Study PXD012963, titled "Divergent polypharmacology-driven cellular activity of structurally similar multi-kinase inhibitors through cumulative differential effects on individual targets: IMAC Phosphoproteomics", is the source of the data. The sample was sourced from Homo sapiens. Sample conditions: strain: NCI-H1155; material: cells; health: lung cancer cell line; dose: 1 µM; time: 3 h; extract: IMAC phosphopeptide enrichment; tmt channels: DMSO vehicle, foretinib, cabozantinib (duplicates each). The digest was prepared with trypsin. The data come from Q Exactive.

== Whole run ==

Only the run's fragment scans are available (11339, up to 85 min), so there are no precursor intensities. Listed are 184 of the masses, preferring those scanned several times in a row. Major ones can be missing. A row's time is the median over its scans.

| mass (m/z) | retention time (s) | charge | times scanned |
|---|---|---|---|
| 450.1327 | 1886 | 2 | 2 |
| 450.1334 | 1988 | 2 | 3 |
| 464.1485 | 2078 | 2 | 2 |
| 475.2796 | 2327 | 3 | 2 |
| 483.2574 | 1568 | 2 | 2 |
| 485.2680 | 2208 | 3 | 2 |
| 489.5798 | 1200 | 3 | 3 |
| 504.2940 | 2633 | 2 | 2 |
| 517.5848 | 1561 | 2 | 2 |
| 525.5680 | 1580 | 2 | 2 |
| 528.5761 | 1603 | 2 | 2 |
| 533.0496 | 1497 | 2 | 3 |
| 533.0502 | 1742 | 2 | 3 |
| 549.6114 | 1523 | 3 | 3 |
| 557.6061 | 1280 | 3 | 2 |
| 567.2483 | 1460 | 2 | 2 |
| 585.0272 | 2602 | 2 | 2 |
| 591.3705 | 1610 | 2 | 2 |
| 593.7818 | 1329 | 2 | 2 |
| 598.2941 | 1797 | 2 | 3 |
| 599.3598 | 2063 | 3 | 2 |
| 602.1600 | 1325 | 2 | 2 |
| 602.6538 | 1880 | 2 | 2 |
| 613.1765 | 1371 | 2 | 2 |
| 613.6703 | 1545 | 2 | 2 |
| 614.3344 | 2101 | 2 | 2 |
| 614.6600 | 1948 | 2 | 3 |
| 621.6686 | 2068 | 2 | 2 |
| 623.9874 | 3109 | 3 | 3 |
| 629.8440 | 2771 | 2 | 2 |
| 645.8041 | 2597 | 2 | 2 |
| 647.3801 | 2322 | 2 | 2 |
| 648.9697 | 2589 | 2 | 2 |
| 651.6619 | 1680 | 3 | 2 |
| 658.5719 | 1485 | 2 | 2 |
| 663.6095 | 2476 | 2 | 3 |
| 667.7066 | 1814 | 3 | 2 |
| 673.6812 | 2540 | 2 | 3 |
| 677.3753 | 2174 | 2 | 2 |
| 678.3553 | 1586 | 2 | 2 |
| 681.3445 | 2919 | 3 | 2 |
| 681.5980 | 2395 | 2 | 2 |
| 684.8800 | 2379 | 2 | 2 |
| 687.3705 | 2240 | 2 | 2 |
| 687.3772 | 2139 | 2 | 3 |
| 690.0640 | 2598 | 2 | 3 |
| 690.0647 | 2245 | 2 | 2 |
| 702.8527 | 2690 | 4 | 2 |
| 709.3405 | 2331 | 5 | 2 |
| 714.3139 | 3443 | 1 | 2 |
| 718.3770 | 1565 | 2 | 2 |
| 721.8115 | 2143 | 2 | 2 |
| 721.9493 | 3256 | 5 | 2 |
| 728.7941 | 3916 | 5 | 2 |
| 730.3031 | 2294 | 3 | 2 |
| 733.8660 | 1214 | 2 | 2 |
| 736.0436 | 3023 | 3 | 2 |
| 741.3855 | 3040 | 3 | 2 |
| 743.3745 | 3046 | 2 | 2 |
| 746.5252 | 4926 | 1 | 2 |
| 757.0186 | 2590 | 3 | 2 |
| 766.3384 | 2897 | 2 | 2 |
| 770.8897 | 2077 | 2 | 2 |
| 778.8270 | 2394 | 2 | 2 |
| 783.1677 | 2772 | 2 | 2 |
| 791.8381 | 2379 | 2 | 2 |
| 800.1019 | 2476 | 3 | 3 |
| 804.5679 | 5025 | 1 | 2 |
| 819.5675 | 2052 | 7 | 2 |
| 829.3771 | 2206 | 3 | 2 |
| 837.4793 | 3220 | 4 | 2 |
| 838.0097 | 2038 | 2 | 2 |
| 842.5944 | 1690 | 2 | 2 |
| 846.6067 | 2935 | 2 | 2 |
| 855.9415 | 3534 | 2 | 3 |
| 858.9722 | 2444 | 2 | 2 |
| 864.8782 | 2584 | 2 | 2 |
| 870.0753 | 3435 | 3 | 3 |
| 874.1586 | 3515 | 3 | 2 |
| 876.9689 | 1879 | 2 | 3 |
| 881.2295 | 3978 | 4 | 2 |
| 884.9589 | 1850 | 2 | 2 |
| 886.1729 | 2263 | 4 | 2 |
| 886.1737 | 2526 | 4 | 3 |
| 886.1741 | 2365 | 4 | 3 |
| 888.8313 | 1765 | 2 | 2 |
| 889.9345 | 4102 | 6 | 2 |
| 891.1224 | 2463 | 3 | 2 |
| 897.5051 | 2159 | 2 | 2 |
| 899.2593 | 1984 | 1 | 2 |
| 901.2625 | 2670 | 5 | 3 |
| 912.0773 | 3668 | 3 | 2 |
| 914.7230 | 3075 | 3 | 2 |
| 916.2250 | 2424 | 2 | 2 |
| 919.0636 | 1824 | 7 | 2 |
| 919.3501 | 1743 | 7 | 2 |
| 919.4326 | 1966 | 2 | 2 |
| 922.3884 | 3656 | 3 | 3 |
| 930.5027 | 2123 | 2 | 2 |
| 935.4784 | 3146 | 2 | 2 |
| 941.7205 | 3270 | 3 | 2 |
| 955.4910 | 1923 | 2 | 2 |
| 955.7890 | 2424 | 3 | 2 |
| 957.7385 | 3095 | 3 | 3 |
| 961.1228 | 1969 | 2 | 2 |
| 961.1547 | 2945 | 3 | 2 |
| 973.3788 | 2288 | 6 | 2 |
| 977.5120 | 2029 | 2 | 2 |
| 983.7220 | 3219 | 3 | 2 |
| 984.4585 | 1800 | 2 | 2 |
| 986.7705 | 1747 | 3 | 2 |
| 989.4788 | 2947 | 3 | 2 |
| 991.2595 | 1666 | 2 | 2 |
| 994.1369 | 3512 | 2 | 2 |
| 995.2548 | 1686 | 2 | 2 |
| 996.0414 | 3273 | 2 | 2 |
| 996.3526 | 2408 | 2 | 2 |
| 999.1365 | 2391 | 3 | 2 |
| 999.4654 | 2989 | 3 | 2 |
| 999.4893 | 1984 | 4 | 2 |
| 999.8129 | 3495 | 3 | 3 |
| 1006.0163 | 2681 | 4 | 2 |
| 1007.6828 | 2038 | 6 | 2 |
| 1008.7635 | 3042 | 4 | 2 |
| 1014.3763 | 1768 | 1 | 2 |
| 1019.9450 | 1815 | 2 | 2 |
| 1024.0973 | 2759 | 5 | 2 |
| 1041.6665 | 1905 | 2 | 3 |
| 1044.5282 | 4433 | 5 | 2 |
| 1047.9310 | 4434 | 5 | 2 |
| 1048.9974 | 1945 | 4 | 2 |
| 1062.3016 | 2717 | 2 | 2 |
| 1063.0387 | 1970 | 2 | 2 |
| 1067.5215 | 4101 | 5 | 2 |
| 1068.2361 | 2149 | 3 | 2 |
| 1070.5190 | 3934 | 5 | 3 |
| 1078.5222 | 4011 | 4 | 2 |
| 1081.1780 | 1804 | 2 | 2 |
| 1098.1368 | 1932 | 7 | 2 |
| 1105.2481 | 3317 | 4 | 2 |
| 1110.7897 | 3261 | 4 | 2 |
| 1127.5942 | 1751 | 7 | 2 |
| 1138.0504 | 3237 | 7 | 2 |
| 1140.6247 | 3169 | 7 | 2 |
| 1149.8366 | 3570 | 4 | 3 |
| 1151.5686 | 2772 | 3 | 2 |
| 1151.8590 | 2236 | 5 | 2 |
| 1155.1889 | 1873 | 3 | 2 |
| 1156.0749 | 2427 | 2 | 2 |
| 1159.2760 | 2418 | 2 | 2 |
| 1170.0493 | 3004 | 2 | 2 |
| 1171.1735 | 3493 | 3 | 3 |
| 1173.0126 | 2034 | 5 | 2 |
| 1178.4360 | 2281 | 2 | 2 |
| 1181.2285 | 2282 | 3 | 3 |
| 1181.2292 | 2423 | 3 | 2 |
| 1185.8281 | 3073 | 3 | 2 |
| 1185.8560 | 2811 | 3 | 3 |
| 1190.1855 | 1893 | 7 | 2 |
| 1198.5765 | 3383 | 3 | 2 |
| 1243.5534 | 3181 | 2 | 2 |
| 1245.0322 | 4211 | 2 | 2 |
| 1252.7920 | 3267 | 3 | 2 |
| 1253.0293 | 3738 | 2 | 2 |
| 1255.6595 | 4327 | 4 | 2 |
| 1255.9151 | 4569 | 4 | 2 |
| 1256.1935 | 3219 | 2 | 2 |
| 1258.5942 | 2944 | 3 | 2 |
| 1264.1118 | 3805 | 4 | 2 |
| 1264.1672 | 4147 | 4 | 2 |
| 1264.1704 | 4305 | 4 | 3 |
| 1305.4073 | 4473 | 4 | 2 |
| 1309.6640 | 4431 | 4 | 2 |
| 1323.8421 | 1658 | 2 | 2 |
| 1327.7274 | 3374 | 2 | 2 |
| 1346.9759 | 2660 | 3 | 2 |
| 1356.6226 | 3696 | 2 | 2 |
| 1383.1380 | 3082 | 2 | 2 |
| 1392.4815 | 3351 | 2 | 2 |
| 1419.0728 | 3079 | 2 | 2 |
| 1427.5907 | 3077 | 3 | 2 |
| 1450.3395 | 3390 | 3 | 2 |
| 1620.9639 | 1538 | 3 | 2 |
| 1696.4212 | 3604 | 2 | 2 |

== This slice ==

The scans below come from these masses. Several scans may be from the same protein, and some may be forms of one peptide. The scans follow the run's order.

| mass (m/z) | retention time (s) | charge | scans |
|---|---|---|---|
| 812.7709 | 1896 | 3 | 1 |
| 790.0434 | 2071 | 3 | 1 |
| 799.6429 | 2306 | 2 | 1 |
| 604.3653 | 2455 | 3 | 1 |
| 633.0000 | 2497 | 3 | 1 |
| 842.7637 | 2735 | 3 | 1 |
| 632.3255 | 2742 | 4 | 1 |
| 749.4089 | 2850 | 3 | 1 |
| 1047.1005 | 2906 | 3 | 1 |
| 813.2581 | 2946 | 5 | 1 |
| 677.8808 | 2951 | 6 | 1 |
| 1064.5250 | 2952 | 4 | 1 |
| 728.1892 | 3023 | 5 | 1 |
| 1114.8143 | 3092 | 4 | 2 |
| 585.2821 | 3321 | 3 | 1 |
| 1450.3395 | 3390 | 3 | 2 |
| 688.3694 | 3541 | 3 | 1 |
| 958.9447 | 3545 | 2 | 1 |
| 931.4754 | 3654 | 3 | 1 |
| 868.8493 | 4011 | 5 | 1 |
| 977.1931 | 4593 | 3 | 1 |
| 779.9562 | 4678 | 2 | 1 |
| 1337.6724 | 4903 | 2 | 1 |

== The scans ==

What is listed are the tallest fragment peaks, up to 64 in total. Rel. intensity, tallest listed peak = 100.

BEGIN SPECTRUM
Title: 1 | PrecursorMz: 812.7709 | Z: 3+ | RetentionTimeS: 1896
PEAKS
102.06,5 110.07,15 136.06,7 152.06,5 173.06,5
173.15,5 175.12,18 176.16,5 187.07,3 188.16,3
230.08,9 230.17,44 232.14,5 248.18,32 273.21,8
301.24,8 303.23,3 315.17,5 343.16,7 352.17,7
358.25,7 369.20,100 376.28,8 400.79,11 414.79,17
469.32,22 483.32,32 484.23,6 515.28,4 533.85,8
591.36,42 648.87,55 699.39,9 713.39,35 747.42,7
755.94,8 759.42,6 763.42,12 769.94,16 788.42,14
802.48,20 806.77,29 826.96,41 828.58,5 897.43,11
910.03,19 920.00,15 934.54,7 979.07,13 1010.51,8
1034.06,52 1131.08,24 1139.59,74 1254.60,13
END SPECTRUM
Ions assigned:
y(1) +R: 175.12
y(2) +G: 232.14
y(3) +H: 369.20
y(4) +D: 484.23
y(7) +NWL: 897.43
y(8) +L: 1010.51
y(10) +DE: 1254.60
b(2)++ +[TMT6plex]-QK[TMT6plex]: 358.25
b(3) +L: 828.58
b(3)++: 414.79
b(4)++ +H: 483.32
b(5)++ +T: 533.85
b(6)++ +D: 591.36
b(7)++ +D: 648.87
b(8)++ +E: 713.39
b(9)++ +L: 769.94
b(10)++ +N: 826.96
b(11)++ +W: 920.00
b(13)++ +LD: 1034.06
b(15)++ +HG: 1131.08
y(3)-NH3: 352.17
p-NH3+++: 806.77
imm. E: 102.06
imm. H: 110.07
intact tag: 230.17
Sequence: [TMT6plex]-QK[TMT6plex]LHTDDELNWLDHGR selected as M+1 [0.99]

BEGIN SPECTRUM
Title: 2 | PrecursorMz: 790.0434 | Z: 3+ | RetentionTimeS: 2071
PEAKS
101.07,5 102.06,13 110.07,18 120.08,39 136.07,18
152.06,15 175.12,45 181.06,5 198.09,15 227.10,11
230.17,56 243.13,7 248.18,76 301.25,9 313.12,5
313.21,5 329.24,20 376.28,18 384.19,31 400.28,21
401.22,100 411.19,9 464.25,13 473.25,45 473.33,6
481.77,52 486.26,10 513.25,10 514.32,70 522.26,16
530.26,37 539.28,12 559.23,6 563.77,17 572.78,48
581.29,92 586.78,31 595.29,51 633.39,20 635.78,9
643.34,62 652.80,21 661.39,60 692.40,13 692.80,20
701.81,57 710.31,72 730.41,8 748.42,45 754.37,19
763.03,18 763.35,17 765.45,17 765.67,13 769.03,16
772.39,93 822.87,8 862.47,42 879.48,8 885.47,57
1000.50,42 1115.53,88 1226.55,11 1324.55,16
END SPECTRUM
Ions assigned:
y(1) +R: 175.12
y(3) +PE: 401.22
y(4) +E: 530.26
y(5) +L: 643.34
y(6) +E: 772.39
y(7) +I: 885.47
y(8) +D: 1000.50
y(9) +D: 1115.53
b(1) +[TMT6plex]-V: 329.24
b(2) +A: 400.28
b(3) +N: 514.32
b(4) +F: 661.39
b(5) +S: 748.42
b(6) +N: 862.47
y(3)-NH3: 384.19
y(6)-H2O: 754.37
y(10)-H2O: 1226.55
b(5)-H2O: 730.41
a(1): 301.25
a(4): 633.39
int(EP): 227.10
int(IE): 243.13
imm. E: 102.06
imm. F: 120.08
intact tag: 230.17
Sequence: [TMT6plex]-VANFSNM[Oxidation]DEDDIELEPER [0.99]

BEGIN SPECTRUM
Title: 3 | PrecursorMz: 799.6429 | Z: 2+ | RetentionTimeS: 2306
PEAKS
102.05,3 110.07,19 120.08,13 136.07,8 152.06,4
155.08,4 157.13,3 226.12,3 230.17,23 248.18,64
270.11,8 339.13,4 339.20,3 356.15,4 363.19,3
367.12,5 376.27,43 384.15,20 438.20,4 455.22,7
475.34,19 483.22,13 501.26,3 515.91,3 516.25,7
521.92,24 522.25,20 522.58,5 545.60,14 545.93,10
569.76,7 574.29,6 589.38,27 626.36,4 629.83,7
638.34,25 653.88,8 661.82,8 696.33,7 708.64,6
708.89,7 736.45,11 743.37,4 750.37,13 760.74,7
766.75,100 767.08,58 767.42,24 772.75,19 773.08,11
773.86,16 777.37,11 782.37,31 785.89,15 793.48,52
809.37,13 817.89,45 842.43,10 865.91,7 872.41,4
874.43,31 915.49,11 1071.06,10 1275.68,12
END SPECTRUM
Ions assigned: -
Sequence: unassigned

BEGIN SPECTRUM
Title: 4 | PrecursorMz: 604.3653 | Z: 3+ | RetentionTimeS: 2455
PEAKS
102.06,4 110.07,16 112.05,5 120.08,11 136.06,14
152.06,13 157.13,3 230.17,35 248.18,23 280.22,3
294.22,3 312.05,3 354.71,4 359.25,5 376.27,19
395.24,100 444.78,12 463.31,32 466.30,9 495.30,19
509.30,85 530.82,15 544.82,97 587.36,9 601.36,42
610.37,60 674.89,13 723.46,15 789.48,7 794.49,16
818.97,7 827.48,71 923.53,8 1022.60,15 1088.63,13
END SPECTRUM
Ions assigned:
y(1) +K[TMT6plex]: 376.27
y(2) +S: 463.31
y(3) +F: 610.37
y(4) +I: 723.46
y(5) +A: 794.49
y(6) +E: 923.53
y(7) +V: 1022.60
b(1)++ +[TMT6plex]-K[TMT6plex]: 294.22
b(3) +SD: 789.48
b(3)++: 395.24
b(4)++ +V: 444.78
b(5)++ +E: 509.30
b(6) +A: 1088.63
b(6)++: 544.82
b(7)++ +I: 601.36
b(8)++ +F: 674.89
y(1)-NH3: 359.25
imm. E: 102.06
imm. F: 120.08
intact tag: 230.17
Sequence: [TMT6plex]-K[TMT6plex]SDVEAIFSK[TMT6plex] [0.99]

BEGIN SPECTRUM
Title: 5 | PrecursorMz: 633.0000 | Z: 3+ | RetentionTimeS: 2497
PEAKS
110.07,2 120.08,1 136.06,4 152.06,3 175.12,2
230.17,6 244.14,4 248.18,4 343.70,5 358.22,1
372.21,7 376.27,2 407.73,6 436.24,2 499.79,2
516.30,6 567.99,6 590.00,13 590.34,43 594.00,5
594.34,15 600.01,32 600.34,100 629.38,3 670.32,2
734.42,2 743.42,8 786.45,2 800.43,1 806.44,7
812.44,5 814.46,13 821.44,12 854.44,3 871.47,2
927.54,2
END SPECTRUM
Ions assigned:
y(1) +R: 175.12
b(4): 516.30
b(5) +L: 629.38
b(7) +GG: 743.42
b(8) +A: 814.46
b(9) +L: 927.54
b(14)++: 734.42
y(2)-H3PO4: 244.14
y(7)-H3PO4: 800.43
y(8)-H3PO4: 871.47
y(8)-H3PO4++: 436.24
b(16)-H3PO4++: 812.44
p-H3PO4+++: 600.01
intact tag: 230.17
p-H3PO4+++ isotope: 600.34
Sequence: [TMT6plex]-GSAALGGALALAERSS[Phospho]R selected as M+1 [0.60]; alternatively [TMT6plex]-GSAALGGALALAERS[Phospho]SR selected as M+1 [0.40]

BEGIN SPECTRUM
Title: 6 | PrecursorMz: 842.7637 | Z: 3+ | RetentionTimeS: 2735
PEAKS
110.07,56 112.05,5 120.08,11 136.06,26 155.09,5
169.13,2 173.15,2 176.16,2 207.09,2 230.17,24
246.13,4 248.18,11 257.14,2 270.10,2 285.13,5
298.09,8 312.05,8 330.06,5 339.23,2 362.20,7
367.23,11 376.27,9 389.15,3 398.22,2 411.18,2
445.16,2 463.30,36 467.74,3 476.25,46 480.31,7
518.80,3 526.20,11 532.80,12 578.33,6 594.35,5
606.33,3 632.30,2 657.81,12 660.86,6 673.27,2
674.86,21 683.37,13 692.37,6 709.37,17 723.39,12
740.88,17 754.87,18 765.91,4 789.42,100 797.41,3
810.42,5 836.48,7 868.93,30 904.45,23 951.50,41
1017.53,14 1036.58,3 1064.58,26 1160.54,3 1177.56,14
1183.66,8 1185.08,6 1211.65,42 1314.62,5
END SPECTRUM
Ions assigned:
y(1) +K[+229.1629]: 376.27
y(2) +S: 463.30
y(3) +D: 578.33
y(4) +N: 692.37
y(5) +P: 789.42
y(6) +D: 904.45
y(7) +I: 1017.53
b(1) +[+229.1629]-H: 367.23
b(2) +L: 480.31
b(3) +N: 594.35
b(4) +E: 723.39
b(4)++: 362.20
b(5) +I: 836.48
b(6) +D: 951.50
b(6)++: 476.25
b(7) +L: 1064.58
b(7)++: 532.80
b(8) +F: 1211.65
b(8)++: 606.33
b(9)++ +H: 674.86
y(8)-H2O: 1160.54
b(6)-NH3++: 467.74
a(1): 339.23
a(7): 1036.58
a(8): 1183.66
int(FH-CO): 257.14
int(FH): 285.13
int(LFH): 398.22
imm. H: 110.07
imm. F: 120.08
intact tag: 230.17
Sequence: [+229.1629]-HLNEIDLFHC[+58.0055]IDPNDSK[+229.1629] [0.90]

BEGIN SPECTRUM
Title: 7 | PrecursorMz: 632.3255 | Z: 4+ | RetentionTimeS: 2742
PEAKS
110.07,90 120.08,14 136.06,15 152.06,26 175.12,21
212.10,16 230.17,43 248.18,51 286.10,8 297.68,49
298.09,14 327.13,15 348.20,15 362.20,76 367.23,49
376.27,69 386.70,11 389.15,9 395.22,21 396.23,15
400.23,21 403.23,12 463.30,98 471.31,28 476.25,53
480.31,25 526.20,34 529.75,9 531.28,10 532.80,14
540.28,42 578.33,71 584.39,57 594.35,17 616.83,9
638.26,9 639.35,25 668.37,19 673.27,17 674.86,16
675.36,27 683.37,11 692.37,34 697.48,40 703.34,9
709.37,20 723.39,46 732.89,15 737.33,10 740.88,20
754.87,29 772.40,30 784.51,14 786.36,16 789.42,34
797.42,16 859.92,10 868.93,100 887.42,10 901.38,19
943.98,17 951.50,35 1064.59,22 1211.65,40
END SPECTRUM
The same neutral mass as scan 6, at another charge and at about the same time. Recurring here: that scan's b(7)++, b(8), b(9)++, y(1), y(2), y(3), y(4) and y(5).
Ions assigned:
y(1) +K[+229.1629]: 376.27
y(2) +S: 463.30
y(3) +D: 578.33
y(4) +N: 692.37
y(5) +P: 789.42
y(5)++: 395.22
b(1) +[+229.1629]-H: 367.23
b(2) +L: 480.31
b(3) +N: 594.35
b(3)++: 297.68
b(4) +E: 723.39
b(4)++: 362.20
b(6) +ID: 951.50
b(6)++: 476.25
b(7) +L: 1064.59
b(7)++: 532.80
b(8) +F: 1211.65
b(9)++ +H: 674.86
y(5)-NH3: 772.40
y(5)-NH3++: 386.70
y(6)-NH3: 887.42
int(PN): 212.10
int(DPN): 327.13
imm. H: 110.07
imm. F: 120.08
intact tag: 230.17
b(9)++ isotope: 675.36
Sequence: [+229.1629]-HLNEIDLFHC[+58.0055]IDPNDSK[+229.1629] [0.90]

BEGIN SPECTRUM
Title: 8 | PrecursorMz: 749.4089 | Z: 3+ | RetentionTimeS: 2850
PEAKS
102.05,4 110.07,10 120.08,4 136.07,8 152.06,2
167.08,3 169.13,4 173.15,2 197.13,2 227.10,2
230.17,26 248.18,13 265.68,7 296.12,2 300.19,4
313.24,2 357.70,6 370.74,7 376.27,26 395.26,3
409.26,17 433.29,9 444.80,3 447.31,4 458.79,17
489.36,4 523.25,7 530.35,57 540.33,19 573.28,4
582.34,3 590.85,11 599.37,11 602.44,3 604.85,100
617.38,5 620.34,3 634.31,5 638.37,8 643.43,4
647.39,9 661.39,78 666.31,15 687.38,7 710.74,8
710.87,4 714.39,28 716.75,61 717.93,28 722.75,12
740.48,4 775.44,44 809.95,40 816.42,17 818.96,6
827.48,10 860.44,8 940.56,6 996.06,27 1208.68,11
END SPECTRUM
Ions assigned:
y(1) +K[TMT6plex]: 376.27
y(2) +G: 433.29
y(3) +P: 530.35
y(3)++: 265.68
b(3)++ +[TMT6plex]-TK[TMT6plex]E: 409.26
b(4)++ +V: 458.79
b(5)++ +Y: 540.33
b(6) +E: 1208.68
b(6)++: 604.85
b(7)++ +L: 661.39
b(8)++ +L: 717.93
b(9)++ +D: 775.44
y(4)-H3PO4: 599.37
y(4)-H3PO4++: 300.19
y(5)-H3PO4: 714.39
y(5)-H3PO4++: 357.70
y(6)-H3PO4: 827.48
y(7)-H3PO4: 940.56
b(10)-H3PO4++: 809.95
p-H3PO4+++: 716.75
imm. E: 102.05
intact tag: 230.17
Sequence: [TMT6plex]-TK[TMT6plex]EVYELLDS[Phospho]PGK[TMT6plex] [0.99]

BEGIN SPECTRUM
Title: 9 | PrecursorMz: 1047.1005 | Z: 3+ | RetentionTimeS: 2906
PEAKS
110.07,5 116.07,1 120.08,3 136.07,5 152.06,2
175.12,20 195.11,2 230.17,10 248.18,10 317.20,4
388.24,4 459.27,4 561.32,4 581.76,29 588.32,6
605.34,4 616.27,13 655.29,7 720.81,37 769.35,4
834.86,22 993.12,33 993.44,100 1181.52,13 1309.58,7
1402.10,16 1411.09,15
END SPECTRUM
Ions assigned:
y(1) +R: 175.12
y(4) +YYD: 616.27
y(8)++: 581.76
y(10)++ +YD: 720.81
y(12)++ +LD: 834.86
b(1) +[TMT6plex]-S: 317.20
b(2) +A: 388.24
b(3) +A: 459.27
b(4) +E: 588.32
imm. F: 120.08
intact tag: 230.17
Sequence: [TMT6plex]-SAAEM[Oxidation]YGS[Phospho]SFDLDYDFQRDYYDR [0.40]; alternatively [TMT6plex]-SAAEM[Oxidation]YGSS[Phospho]FDLDYDFQRDYYDR [0.35]; alternatively [TMT6plex]-SAAEM[Oxidation]Y[Phospho]GSSFDLDYDFQRDYYDR [0.15]

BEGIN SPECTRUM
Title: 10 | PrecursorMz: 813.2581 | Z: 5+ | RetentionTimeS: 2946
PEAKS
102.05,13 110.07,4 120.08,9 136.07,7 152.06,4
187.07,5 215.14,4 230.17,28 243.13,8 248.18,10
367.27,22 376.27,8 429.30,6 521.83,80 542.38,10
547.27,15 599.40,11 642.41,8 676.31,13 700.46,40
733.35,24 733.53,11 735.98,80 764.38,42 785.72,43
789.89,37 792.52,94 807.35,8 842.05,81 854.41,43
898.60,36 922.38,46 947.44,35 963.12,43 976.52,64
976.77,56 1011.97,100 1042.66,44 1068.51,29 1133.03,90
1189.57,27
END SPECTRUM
Ions assigned:
y(1) +K[TMT6plex]: 376.27
y(2) +K[TMT6plex]: 733.53
y(2)++: 367.27
y(5) +PPD: 1042.66
y(5)++: 521.83
y(6)++ +K[TMT6plex]: 700.46
y(7)++ +A: 735.98
y(8)++ +L: 792.52
y(9)++ +V: 842.05
y(10)++ +I: 898.60
y(10)+++: 599.40
y(11)++ +E: 963.12
y(11)+++: 642.41
b(3) +[TMT6plex]-AMD: 547.27
b(4) +E: 676.31
b(5) +M: 807.35
b(6) +N[Deamidated]: 922.38
b(9)++ +GK[TMT6plex]E: 733.35
b(10)++ +I: 789.89
b(11)++ +E: 854.41
b(13)++ +GE: 947.44
b(14)++ +E: 1011.97
b(15)++ +I: 1068.51
b(16)++ +E: 1133.03
b(17)++ +I: 1189.57
int(EG): 187.07
int(EI-CO): 215.14
int(EI): 243.13
int(AK[TMT6plex]): 429.30
int(LAK[TMT6plex]): 542.38
imm. E: 102.05
intact tag: 230.17
Sequence: [TMT6plex]-AMDEMN[Deamidated]GK[TMT6plex]EIEGEEIEIVLAK[TMT6plex]PPDK[TMT6plex]K[TMT6plex] selected as M+2 [0.90]

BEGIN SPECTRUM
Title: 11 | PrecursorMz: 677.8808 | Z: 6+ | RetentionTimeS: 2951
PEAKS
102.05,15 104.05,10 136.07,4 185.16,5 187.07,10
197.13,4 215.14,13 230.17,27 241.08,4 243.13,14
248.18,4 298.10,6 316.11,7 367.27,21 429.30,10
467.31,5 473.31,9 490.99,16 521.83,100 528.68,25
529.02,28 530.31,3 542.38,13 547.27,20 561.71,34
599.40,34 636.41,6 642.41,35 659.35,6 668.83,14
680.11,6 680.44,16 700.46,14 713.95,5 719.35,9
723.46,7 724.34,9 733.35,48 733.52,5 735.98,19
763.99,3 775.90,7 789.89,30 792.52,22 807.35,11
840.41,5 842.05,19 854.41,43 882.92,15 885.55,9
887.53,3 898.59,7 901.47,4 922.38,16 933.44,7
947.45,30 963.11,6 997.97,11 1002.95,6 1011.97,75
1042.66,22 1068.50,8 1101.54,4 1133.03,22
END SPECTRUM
Ions assigned:
y(2)++ +K[TMT6plex]K[TMT6plex]: 367.27
y(4)++ +PD: 473.31
y(5) +P: 1042.66
y(5)++: 521.83
y(6)++ +K[TMT6plex]: 700.46
y(6)+++: 467.31
y(7)++ +A: 735.98
y(7)+++: 490.99
y(8)++ +L: 792.52
y(8)+++: 528.68
y(9)++ +V: 842.05
y(9)+++: 561.71
y(10)++ +I: 898.59
y(10)+++: 599.40
y(11)++ +E: 963.11
y(11)+++: 642.41
y(12)+++ +I: 680.11
b(3) +[TMT6plex]-AMD: 547.27
b(5) +EM: 807.35
b(6) +N[Deamidated]: 922.38
b(8)++ +GK[TMT6plex]: 668.83
b(9)++ +E: 733.35
b(10)++ +I: 789.89
b(11)++ +E: 854.41
b(12)++ +G: 882.92
b(13)++ +E: 947.45
b(14)++ +E: 1011.97
b(15)++ +I: 1068.50
b(16)++ +E: 1133.03
b(9)-H2O++: 724.34
b(14)-H2O++: 1002.95
int(EG): 187.07
int(EI-CO): 215.14
int(EI): 243.13
int(EGE-H2O): 298.10
int(EGE): 316.11
int(AK[TMT6plex]): 429.30
int(N[Deamidated]GK[TMT6plex]): 530.31
int(LAK[TMT6plex]): 542.38
int(N[Deamidated]GK[TMT6plex]E): 659.35
imm. E: 102.05
imm. M: 104.05
intact tag: 230.17
y(8)+++ isotope: 529.02
y(12)+++ isotope: 680.44
Sequence: [TMT6plex]-AMDEMN[Deamidated]GK[TMT6plex]EIEGEEIEIVLAK[TMT6plex]PPDK[TMT6plex]K[TMT6plex] selected as M+2 [0.90]

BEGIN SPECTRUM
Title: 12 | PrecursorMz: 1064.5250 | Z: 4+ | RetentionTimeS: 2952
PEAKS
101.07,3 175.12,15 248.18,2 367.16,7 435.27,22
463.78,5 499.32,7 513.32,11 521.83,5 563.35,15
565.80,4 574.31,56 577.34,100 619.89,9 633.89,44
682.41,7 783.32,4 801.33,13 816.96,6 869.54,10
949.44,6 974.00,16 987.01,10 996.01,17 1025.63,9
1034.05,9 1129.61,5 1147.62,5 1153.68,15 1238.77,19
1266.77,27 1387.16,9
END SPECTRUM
Ions assigned:
y(1) +R: 175.12
y(10): 1147.62
y(10)++: 574.31
b(6): 869.54
b(6)++: 435.27
b(7)++ +G: 463.78
b(8) +V: 1025.63
b(8)++: 513.32
b(9) +Q: 1153.68
b(9)++: 577.34
b(10) +L: 1266.77
b(10)++: 633.89
b(11)++ +P: 682.41
b(14)++ +PGD: 816.96
y(10)-H2O: 1129.61
y(10)-NH3++: 565.80
y(19)-H3PO4++: 996.01
b(18)-H3PO4++: 1034.05
a(10): 1238.77
int(PPGD): 367.16
imm. Q: 101.07
Sequence: [TMT6plex]-RVVLGDGVQLPPGDYSTT[Phospho]PGGTLFSTT[Phospho]PGGTRIIYDR selected as M+2 [0.40]; alternatively [TMT6plex]-RVVLGDGVQLPPGDYS[Phospho]TTPGGTLFSTT[Phospho]PGGTRIIYDR selected as M+2 [0.15]; alternatively [TMT6plex]-RVVLGDGVQLPPGDYSTT[Phospho]PGGTLFS[Phospho]TTPGGTRIIYDR selected as M+2 [0.10]

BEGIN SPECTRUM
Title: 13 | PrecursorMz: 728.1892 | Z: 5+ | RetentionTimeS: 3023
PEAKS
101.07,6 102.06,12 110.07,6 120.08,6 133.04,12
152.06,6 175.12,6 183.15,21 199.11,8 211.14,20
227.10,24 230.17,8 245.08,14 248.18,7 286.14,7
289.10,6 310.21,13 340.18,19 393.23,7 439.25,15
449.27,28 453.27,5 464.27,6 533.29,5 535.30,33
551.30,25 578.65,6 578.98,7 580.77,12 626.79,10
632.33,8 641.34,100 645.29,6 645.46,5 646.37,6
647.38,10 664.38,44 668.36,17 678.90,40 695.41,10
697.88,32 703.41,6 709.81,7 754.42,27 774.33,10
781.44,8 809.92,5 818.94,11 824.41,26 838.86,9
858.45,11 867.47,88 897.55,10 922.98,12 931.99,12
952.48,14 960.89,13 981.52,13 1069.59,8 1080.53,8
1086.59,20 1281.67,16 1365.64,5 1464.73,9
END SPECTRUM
Ions assigned:
y(1) +R: 175.12
y(3) +LK[+229.1629]: 645.46
y(5) +HD: 897.55
y(5)++: 449.27
y(7) +GD: 1069.59
y(7)++: 535.30
y(9) +PD: 1281.67
y(9)++: 641.34
y(10)++ +L: 697.88
y(11)++ +I: 754.42
y(12)++ +E: 818.94
y(13)++ +P: 867.47
y(13)+++: 578.65
y(14)++ +E: 931.99
y(15)++ +V: 981.52
y(17)++ +PI: 1086.59
b(1) +[+229.1629]-Y: 393.23
b(2) +A: 464.27
b(3) +S: 551.30
b(4) +I: 664.38
b(11): 1464.73
y(9)-H2O++: 632.33
y(14)-H2O++: 922.98
b(3)-H2O: 533.29
b(4)-H2O: 646.37
int(PI-CO): 183.15
int(EP-CO): 199.11
int(PI): 211.14
int(EP): 227.10
int(IVP): 310.21
int(PEI): 340.18
int(PIVE): 439.25
int(PEIL): 453.27
imm. Q: 101.07
imm. E: 102.06
imm. H: 110.07
intact tag: 230.17
y(13)+++ isotope: 578.98
b(4)-H2O isotope: 647.38
Sequence: [+229.1629]-YASIC[+58.0055]QQNGIVPIVEPEILPDGDHDLK[+229.1629]R selected as M+1 [0.85]

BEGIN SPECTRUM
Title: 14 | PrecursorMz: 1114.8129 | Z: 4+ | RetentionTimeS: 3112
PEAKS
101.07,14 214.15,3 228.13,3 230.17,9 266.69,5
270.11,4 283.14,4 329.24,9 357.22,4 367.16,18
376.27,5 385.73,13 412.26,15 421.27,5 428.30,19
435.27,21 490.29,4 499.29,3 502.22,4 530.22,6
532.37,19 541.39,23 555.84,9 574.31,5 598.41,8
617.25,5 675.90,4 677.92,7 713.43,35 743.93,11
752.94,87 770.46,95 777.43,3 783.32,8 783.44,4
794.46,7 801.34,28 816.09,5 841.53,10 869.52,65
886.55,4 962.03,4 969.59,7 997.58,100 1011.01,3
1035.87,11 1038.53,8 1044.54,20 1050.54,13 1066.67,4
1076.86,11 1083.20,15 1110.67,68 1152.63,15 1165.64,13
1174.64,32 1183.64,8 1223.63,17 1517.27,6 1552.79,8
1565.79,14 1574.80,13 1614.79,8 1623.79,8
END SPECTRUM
Ions assigned:
y(1) +K[TMT6plex]: 376.27
y(2) +R: 532.37
y(2)++: 266.69
y(9)++: 675.90
y(11)++ +PG: 752.94
y(15)++: 1011.01
y(20)++: 1223.63
y(20)+++: 816.09
b(1) +[TMT6plex]-V: 329.24
b(2) +V: 428.30
b(3) +L: 541.39
b(4) +G: 598.41
b(5) +D: 713.43
b(6) +G: 770.46
b(7) +V: 869.52
b(8) +Q: 997.58
b(9) +L: 1110.67
y(11)-H2O++: 743.93
y(12)-H3PO4++: 794.46
y(15)-H3PO4++: 962.03
y(20)-H3PO4++: 1174.64
y(28)-H3PO4++: 1623.79
a(7): 841.53
a(8): 969.59
int(VQ): 228.13
int(PGD): 270.11
int(PPGD): 367.16
int(PPGDY): 530.22
int(PPGDYS): 617.25
imm. Q: 101.07
intact tag: 230.17
Sequence: [TMT6plex]-VVLGDGVQLPPGDYSTT[Phospho]PGGTLFSTT[Phospho]PGGTRIIYDRK[TMT6plex] selected as M+2 [0.50]; alternatively [TMT6plex]-VVLGDGVQLPPGDYS[Phospho]TTPGGTLFSTT[Phospho]PGGTRIIYDRK[TMT6plex] selected as M+2 [0.20]; alternatively [TMT6plex]-VVLGDGVQLPPGDY[Phospho]STTPGGTLFSTT[Phospho]PGGTRIIYDRK[TMT6plex] selected as M+2 [0.10]

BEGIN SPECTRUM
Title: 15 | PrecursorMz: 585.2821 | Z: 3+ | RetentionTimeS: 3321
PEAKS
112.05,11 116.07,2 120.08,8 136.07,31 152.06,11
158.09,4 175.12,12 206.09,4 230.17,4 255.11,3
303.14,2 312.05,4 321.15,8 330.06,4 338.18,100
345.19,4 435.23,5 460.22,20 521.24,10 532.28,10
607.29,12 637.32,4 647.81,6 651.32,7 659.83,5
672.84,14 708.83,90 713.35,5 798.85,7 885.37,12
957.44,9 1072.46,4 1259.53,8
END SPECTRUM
Ions assigned:
y(1) +R: 175.12
y(2) +Y: 338.18
y(5) +LFD: 713.35
y(6)++ +R: 435.23
y(9)++ +FYD: 647.81
b(1) +[TMT6plex]-D: 345.19
b(2) +D: 460.22
b(3) +F: 607.29
b(5) +YD: 885.37
b(6)++ +R: 521.24
b(8)++ +LF: 651.32
b(9)++ +D: 708.83
y(1)-NH3: 158.09
y(2)-NH3: 321.15
int(DRLF): 532.28
imm. F: 120.08
intact tag: 230.17
Sequence: [TMT6plex]-DDFYDRLFDYR [0.99]

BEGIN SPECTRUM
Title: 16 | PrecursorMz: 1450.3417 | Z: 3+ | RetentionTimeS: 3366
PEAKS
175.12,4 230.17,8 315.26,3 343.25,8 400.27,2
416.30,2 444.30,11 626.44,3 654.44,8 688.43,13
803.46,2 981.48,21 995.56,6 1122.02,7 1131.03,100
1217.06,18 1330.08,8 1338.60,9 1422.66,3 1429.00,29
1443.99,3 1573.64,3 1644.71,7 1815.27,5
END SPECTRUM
Ions assigned:
y(1) +R: 175.12
y(6): 688.43
y(7) +D: 803.46
y(16)++: 981.48
y(19)++ +PSD: 1131.03
y(21)++ +GD: 1217.06
y(23)++ +QD: 1338.60
b(1) +[TMT6plex]-L: 343.25
b(2) +T: 444.30
b(4) +PL: 654.44
b(7) +PED: 995.56
y(19)-H2O++: 1122.02
y(23)-NH3++: 1330.08
a(1): 315.26
a(2): 416.30
a(4): 626.44
p-NH3+++: 1443.99
intact tag: 230.17
Sequence: [TMT6plex]-LTPLPEDNSM[Oxidation]NVDQDGDPSDRMEVQEQEEDISSLIR selected as M+2 [0.70]; alternatively [TMT6plex]-LTPLPEDNSM[Oxidation]N[Deamidated]VDQDGDPSDRMEVQEQEEDISSLIR selected as M+1 [0.10]; alternatively [TMT6plex]-LTPLPEDN[Deamidated]SM[Oxidation]NVDQDGDPSDRMEVQEQEEDISSLIR selected as M+1 [0.10]

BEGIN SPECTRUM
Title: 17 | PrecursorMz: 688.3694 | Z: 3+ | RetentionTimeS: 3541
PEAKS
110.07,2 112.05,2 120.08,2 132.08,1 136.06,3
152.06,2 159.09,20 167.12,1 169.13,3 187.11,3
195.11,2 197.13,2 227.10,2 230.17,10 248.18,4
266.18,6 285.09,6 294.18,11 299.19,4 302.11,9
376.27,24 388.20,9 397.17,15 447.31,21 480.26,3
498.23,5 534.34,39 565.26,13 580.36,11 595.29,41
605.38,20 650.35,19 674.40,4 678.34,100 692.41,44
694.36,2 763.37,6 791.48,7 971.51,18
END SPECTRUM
Ions assigned:
y(1) +K[TMT6plex]: 376.27
y(2) +A: 447.31
y(3) +S: 534.34
y(4) +A: 605.38
y(5) +S: 692.41
y(6) +V: 791.48
b(1) +[TMT6plex]-S[Phospho]: 397.17
b(3) +PA: 565.26
b(4) +L: 678.34
b(7) +PPV: 971.51
y(5)-H2O: 674.40
b(4)-H3PO4: 580.36
a(4): 650.35
int(PP-CO): 167.12
int(PV-CO): 169.13
int(VS): 187.11
int(PP): 195.11
int(PV): 197.13
int(PPV): 294.18
int(WD): 302.11
int(PPVW): 480.26
int(PVWD): 498.23
int(PPVWD): 595.29
int(PPVWDV): 694.36
imm. W: 159.09
intact tag: 230.17
Sequence: [TMT6plex]-S[Phospho]PALPPVWDVSASAK[TMT6plex] [0.99]

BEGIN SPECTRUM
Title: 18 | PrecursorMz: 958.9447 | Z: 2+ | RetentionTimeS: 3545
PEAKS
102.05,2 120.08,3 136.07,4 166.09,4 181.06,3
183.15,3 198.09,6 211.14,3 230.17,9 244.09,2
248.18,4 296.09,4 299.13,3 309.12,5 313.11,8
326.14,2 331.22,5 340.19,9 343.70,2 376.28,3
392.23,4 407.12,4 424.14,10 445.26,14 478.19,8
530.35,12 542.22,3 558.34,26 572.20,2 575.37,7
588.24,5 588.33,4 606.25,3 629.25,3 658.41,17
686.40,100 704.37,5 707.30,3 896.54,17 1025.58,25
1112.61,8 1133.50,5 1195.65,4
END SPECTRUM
Ions assigned:
y(1) +F: 166.09
b(1) +[TMT6plex]-T: 331.22
b(2) +N: 445.26
b(3) +L: 558.34
b(4) +Q: 686.40
b(6) +PL: 896.54
b(7) +E: 1025.58
b(8) +S: 1112.61
y(4)-H3PO4: 478.19
y(5)-H3PO4: 606.25
y(6)-H3PO4: 707.30
y(10)-H3PO4: 1133.50
b(9)-H2O: 1195.65
a(3): 530.35
a(4): 658.41
int(PL-CO): 183.15
int(PL): 211.14
int(QD): 244.09
int(PLE): 340.19
imm. E: 102.05
imm. F: 120.08
intact tag: 230.17
Sequence: [TMT6plex]-TNLQPLESTQS[Phospho]QDF [0.85]; alternatively [TMT6plex]-TNLQPLEST[Phospho]QSQDF [0.15]

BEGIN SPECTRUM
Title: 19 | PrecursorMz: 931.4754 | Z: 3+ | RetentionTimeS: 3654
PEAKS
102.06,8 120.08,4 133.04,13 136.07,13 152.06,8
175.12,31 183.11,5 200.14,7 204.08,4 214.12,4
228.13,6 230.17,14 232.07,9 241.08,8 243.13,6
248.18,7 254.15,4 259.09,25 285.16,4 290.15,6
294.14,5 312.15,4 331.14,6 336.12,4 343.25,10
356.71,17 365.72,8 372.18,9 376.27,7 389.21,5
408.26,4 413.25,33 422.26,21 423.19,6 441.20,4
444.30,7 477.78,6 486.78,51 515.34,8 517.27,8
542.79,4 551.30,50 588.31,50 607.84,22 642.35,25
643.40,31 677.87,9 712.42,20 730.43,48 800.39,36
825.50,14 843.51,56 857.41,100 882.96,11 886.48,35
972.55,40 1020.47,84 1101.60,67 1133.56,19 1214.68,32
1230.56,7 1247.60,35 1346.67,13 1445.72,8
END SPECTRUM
Ions assigned:
y(1) +R: 175.12
y(2) +D: 290.15
y(3) +V: 389.21
y(4) +Q: 517.27
y(5) +A: 588.31
y(7) +PD: 800.39
y(8) +G: 857.41
y(9) +Y: 1020.47
y(10) +L: 1133.56
y(11) +N: 1247.60
y(12) +V: 1346.67
b(1) +[+229.1629]-I: 343.25
b(2) +T: 444.30
b(3) +A: 515.34
b(4) +Q: 643.40
b(5) +S: 730.43
b(6) +I: 843.51
b(7) +E: 972.55
b(8) +E: 1101.60
b(9) +L: 1214.68
b(5)-H2O: 712.42
b(6)-H2O: 825.50
int(NL-CO): 200.14
int(VN): 214.12
int(NL): 228.13
int(EE-H2O): 241.08
int(IE): 243.13
int(EE): 259.09
int(AVN): 285.16
int(IEE): 372.18
imm. E: 102.06
intact tag: 230.17
Sequence: [+229.1629]-ITAQSIEELC[+58.0055]AVNLYGPDAQVDR [0.90]

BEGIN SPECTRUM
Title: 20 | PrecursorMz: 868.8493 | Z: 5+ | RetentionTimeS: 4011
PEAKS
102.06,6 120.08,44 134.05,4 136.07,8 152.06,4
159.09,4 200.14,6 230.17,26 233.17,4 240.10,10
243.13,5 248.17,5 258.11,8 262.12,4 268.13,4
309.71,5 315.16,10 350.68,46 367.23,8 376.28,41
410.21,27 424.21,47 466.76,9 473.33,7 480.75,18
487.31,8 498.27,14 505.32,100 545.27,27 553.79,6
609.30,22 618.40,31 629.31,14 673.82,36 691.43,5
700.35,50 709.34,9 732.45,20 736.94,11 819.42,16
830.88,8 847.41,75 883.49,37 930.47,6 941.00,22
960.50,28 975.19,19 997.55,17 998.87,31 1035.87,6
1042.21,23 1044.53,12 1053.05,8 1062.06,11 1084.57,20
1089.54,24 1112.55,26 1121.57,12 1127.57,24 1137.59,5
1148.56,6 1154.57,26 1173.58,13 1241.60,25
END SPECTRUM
Ions assigned:
y(1) +K[TMT6plex]: 376.28
y(2) +E: 505.32
y(3) +I: 618.40
y(3)++: 309.71
y(4) +N: 732.45
y(11)++: 883.49
y(12)++ +D: 941.00
y(13)++ +I: 997.55
y(14)++ +E: 1062.06
y(19)+++: 975.19
y(20)+++ +A: 998.87
y(22)+++ +QE: 1084.57
b(1) +[TMT6plex]-H: 367.23
b(2) +M: 498.27
b(3) +M: 629.31
b(3)++: 315.16
b(4) +A: 700.35
b(4)++: 350.68
b(5) +F: 847.41
b(5)++: 424.21
b(6) +I: 960.50
b(6)++: 480.75
b(7) +E: 1089.54
b(7)++: 545.27
b(8)++ +Q: 609.30
b(9)++ +E: 673.82
b(10)++ +A: 709.34
b(12)++ +NE: 830.88
b(24)+++: 1154.57
y(2)-H2O: 487.31
a(5): 819.42
int(EQ-H2O): 240.10
int(IE): 243.13
int(EQ): 258.11
int(FN): 262.12
imm. E: 102.06
imm. F: 120.08
intact tag: 230.17
Sequence: [TMT6plex]-HMMAFIEQEANEK[TMT6plex]AEEIDAK[TMT6plex]AEEEFNIEK[TMT6plex] [0.99]

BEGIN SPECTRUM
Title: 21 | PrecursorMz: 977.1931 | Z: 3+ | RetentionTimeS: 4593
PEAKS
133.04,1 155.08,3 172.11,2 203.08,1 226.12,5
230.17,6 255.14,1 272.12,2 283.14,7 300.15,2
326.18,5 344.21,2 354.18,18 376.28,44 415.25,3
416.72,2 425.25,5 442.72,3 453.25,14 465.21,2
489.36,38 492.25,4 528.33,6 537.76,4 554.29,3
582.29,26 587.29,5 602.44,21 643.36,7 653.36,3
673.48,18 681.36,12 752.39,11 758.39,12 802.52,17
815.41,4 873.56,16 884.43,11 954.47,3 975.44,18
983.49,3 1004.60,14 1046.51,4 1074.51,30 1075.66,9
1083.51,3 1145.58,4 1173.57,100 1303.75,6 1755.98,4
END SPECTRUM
Ions assigned:
y(1) +K[+229.1629]: 376.28
y(2) +I: 489.36
y(3) +L: 602.44
y(4) +A: 673.48
y(5) +E: 802.52
y(6) +A: 873.56
y(7) +M: 1004.60
y(10) +EVA: 1303.75
y(16): 1755.98
b(1) +[+229.1629]-N: 344.21
b(2) +A: 415.25
b(3) +I: 528.33
b(4) +D: 643.36
b(5) +D: 758.39
b(6) +G: 815.41
int(PG): 155.08
int(AM): 203.08
int(PGA): 226.12
int(AEA): 272.12
int(PGAG): 283.14
int(AID): 300.15
int(PGAGA): 354.18
int(PGAGAV): 453.25
intact tag: 230.17
Sequence: [+229.1629]-NAIDDGC[+58.0055]VVPGAGAVEVAMAEALIK[+229.1629] [0.90]

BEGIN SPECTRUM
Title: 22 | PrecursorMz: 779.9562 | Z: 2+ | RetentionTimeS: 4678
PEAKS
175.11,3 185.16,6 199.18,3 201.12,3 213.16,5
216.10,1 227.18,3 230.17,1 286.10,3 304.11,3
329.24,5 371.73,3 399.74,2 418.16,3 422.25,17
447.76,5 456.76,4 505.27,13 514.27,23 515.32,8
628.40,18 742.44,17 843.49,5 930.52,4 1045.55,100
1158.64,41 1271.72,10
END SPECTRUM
Ions assigned:
y(2) +VG: 175.11
b(1) +[TMT6plex]-V: 329.24
b(3) +WI: 628.40
b(4) +N: 742.44
b(5) +T: 843.49
b(6) +S: 930.52
b(7) +D: 1045.55
b(8) +I: 1158.64
b(9) +I: 1271.72
int(LV-CO): 185.16
int(II-CO): 199.18
int(LV): 213.16
int(NT): 216.10
int(II): 227.18
int(TSD-H2O): 286.10
int(TSD): 304.11
int(NTSD): 418.16
intact tag: 230.17
Sequence: [TMT6plex]-VWINTSDIILVG [0.99]

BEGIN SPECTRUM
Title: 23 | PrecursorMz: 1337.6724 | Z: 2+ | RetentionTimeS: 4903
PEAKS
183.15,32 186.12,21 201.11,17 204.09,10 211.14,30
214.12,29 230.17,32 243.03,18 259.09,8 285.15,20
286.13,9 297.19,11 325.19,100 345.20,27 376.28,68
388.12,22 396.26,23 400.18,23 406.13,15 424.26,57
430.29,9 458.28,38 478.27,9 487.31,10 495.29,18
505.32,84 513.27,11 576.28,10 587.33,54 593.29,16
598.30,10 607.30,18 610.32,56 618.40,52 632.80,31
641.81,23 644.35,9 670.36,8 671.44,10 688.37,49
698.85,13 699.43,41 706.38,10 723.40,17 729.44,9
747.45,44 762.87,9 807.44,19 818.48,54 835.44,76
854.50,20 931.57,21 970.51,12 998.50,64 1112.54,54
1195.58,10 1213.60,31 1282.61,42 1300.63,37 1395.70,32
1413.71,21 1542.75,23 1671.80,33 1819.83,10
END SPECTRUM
Ions assigned:
b(1) +[TMT6plex]-D: 345.20
b(2) +I: 458.28
b(3) +E: 587.33
b(4) +T: 688.37
b(5) +F: 835.44
b(6) +Y: 998.50
b(7) +N: 1112.54
b(8) +T: 1213.60
b(10) +TV: 1413.71
b(11) +E: 1542.75
b(12) +E: 1671.80
b(4)-H2O: 670.36
b(8)-H2O: 1195.58
b(10)-H2O: 1395.70
a(2): 430.29
a(5): 807.44
a(6): 970.51
int(NVA): 285.15
int(NVAD): 400.18
intact tag: 230.17
Sequence: [TMT6plex]-DIETFYNTTVEEMPMNVADLI [0.99]

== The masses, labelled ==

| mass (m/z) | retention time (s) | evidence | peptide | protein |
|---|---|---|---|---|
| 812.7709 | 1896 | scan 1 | [TMT6plex]-QK[TMT6plex]LHTDDELNWLDHGR selected as M+1 | TLN1 |
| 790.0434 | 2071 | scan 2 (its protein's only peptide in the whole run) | [TMT6plex]-VANFSNM[Oxidation]DEDDIELEPER | CHD1 (rests on one peptide) |
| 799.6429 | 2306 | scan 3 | no label | - |
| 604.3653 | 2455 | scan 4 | [TMT6plex]-K[TMT6plex]SDVEAIFSK[TMT6plex] | HNRNPC (or a close relative) |
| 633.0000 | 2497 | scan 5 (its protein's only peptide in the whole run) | [TMT6plex]-GSAALGGALALAERSS[Phospho]R selected as M+1 (site uncertain) | MZT2B (rests on one peptide) |
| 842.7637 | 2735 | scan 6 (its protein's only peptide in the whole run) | [+229.1629]-HLNEIDLFHC[+58.0055]IDPNDSK[+229.1629] | PTGES3 (rests on one peptide) |
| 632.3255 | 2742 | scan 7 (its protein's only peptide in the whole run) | [+229.1629]-HLNEIDLFHC[+58.0055]IDPNDSK[+229.1629] | PTGES3 (rests on one peptide) |
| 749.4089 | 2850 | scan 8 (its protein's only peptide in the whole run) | [TMT6plex]-TK[TMT6plex]EVYELLDS[Phospho]PGK[TMT6plex] | PAICS (rests on one peptide) |
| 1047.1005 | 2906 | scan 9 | [TMT6plex]-SAAEM[Oxidation]YGS[Phospho]SFDLDYDFQRDYYDR (site uncertain) | a variant or close relative of HNRNPC |
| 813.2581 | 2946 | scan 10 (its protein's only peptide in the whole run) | [TMT6plex]-AMDEMN[Deamidated]GK[TMT6plex]EIEGEEIEIVLAK[TMT6plex]PPDK[TMT6plex]K[TMT6plex] selected as M+2 | HNRNPR (rests on one peptide) |
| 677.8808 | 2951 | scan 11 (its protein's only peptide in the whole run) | [TMT6plex]-AMDEMN[Deamidated]GK[TMT6plex]EIEGEEIEIVLAK[TMT6plex]PPDK[TMT6plex]K[TMT6plex] selected as M+2 | HNRNPR (rests on one peptide) |
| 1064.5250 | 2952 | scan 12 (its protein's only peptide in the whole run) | [TMT6plex]-RVVLGDGVQLPPGDYSTT[Phospho]PGGTLFSTT[Phospho]PGGTRIIYDR selected as M+2 (only a guess) | EIF4EBP1, if the peptide is right (rests on one peptide) |
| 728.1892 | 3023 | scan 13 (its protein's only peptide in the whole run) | [+229.1629]-YASIC[+58.0055]QQNGIVPIVEPEILPDGDHDLK[+229.1629]R selected as M+1 | ALDOA (or a close relative) (rests on one peptide) |
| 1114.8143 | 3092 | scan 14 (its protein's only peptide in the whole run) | [TMT6plex]-VVLGDGVQLPPGDYSTT[Phospho]PGGTLFSTT[Phospho]PGGTRIIYDRK[TMT6plex] selected as M+2 (only a guess) | EIF4EBP1, if the peptide is right (rests on one peptide) |
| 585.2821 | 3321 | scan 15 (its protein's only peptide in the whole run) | [TMT6plex]-DDFYDRLFDYR | RALY (rests on one peptide) |
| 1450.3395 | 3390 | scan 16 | [TMT6plex]-LTPLPEDNSM[Oxidation]NVDQDGDPSDRMEVQEQEEDISSLIR selected as M+2 (uncertain) | PRKDC |
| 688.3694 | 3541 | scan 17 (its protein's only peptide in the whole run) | [TMT6plex]-S[Phospho]PALPPVWDVSASAK[TMT6plex] | DLX6 (rests on one peptide) |
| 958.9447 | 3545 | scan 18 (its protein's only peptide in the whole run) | [TMT6plex]-TNLQPLESTQS[Phospho]QDF (site uncertain) | GINS2 (rests on one peptide) |
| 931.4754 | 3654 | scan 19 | [+229.1629]-ITAQSIEELC[+58.0055]AVNLYGPDAQVDR | PRKDC |
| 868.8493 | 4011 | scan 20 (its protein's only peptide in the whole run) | [TMT6plex]-HMMAFIEQEANEK[TMT6plex]AEEIDAK[TMT6plex]AEEEFNIEK[TMT6plex] | ATP6V1E1 (or a close relative) (rests on one peptide) |
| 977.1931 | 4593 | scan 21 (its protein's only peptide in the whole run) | [+229.1629]-NAIDDGC[+58.0055]VVPGAGAVEVAMAEALIK[+229.1629] | CCT6A (rests on one peptide) |
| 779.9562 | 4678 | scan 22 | [TMT6plex]-VWINTSDIILVG | EIF1AX (or a close relative) |
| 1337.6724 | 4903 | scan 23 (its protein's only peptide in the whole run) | [TMT6plex]-DIETFYNTTVEEMPMNVADLI | EIF4A2 (rests on one peptide) |

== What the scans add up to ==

- Scans 4 and 9: 2 peptides of Heterogeneous nuclear ribonucleoproteins C1/C2 (HNRNPC, P07910) or of its close relatives.
- Scans 16 and 19: 2 peptides of DNA-dependent protein kinase catalytic subunit (PRKDC, P78527). These scans cover residues 1423-1445 and 3197-3232 of its 4128 residues.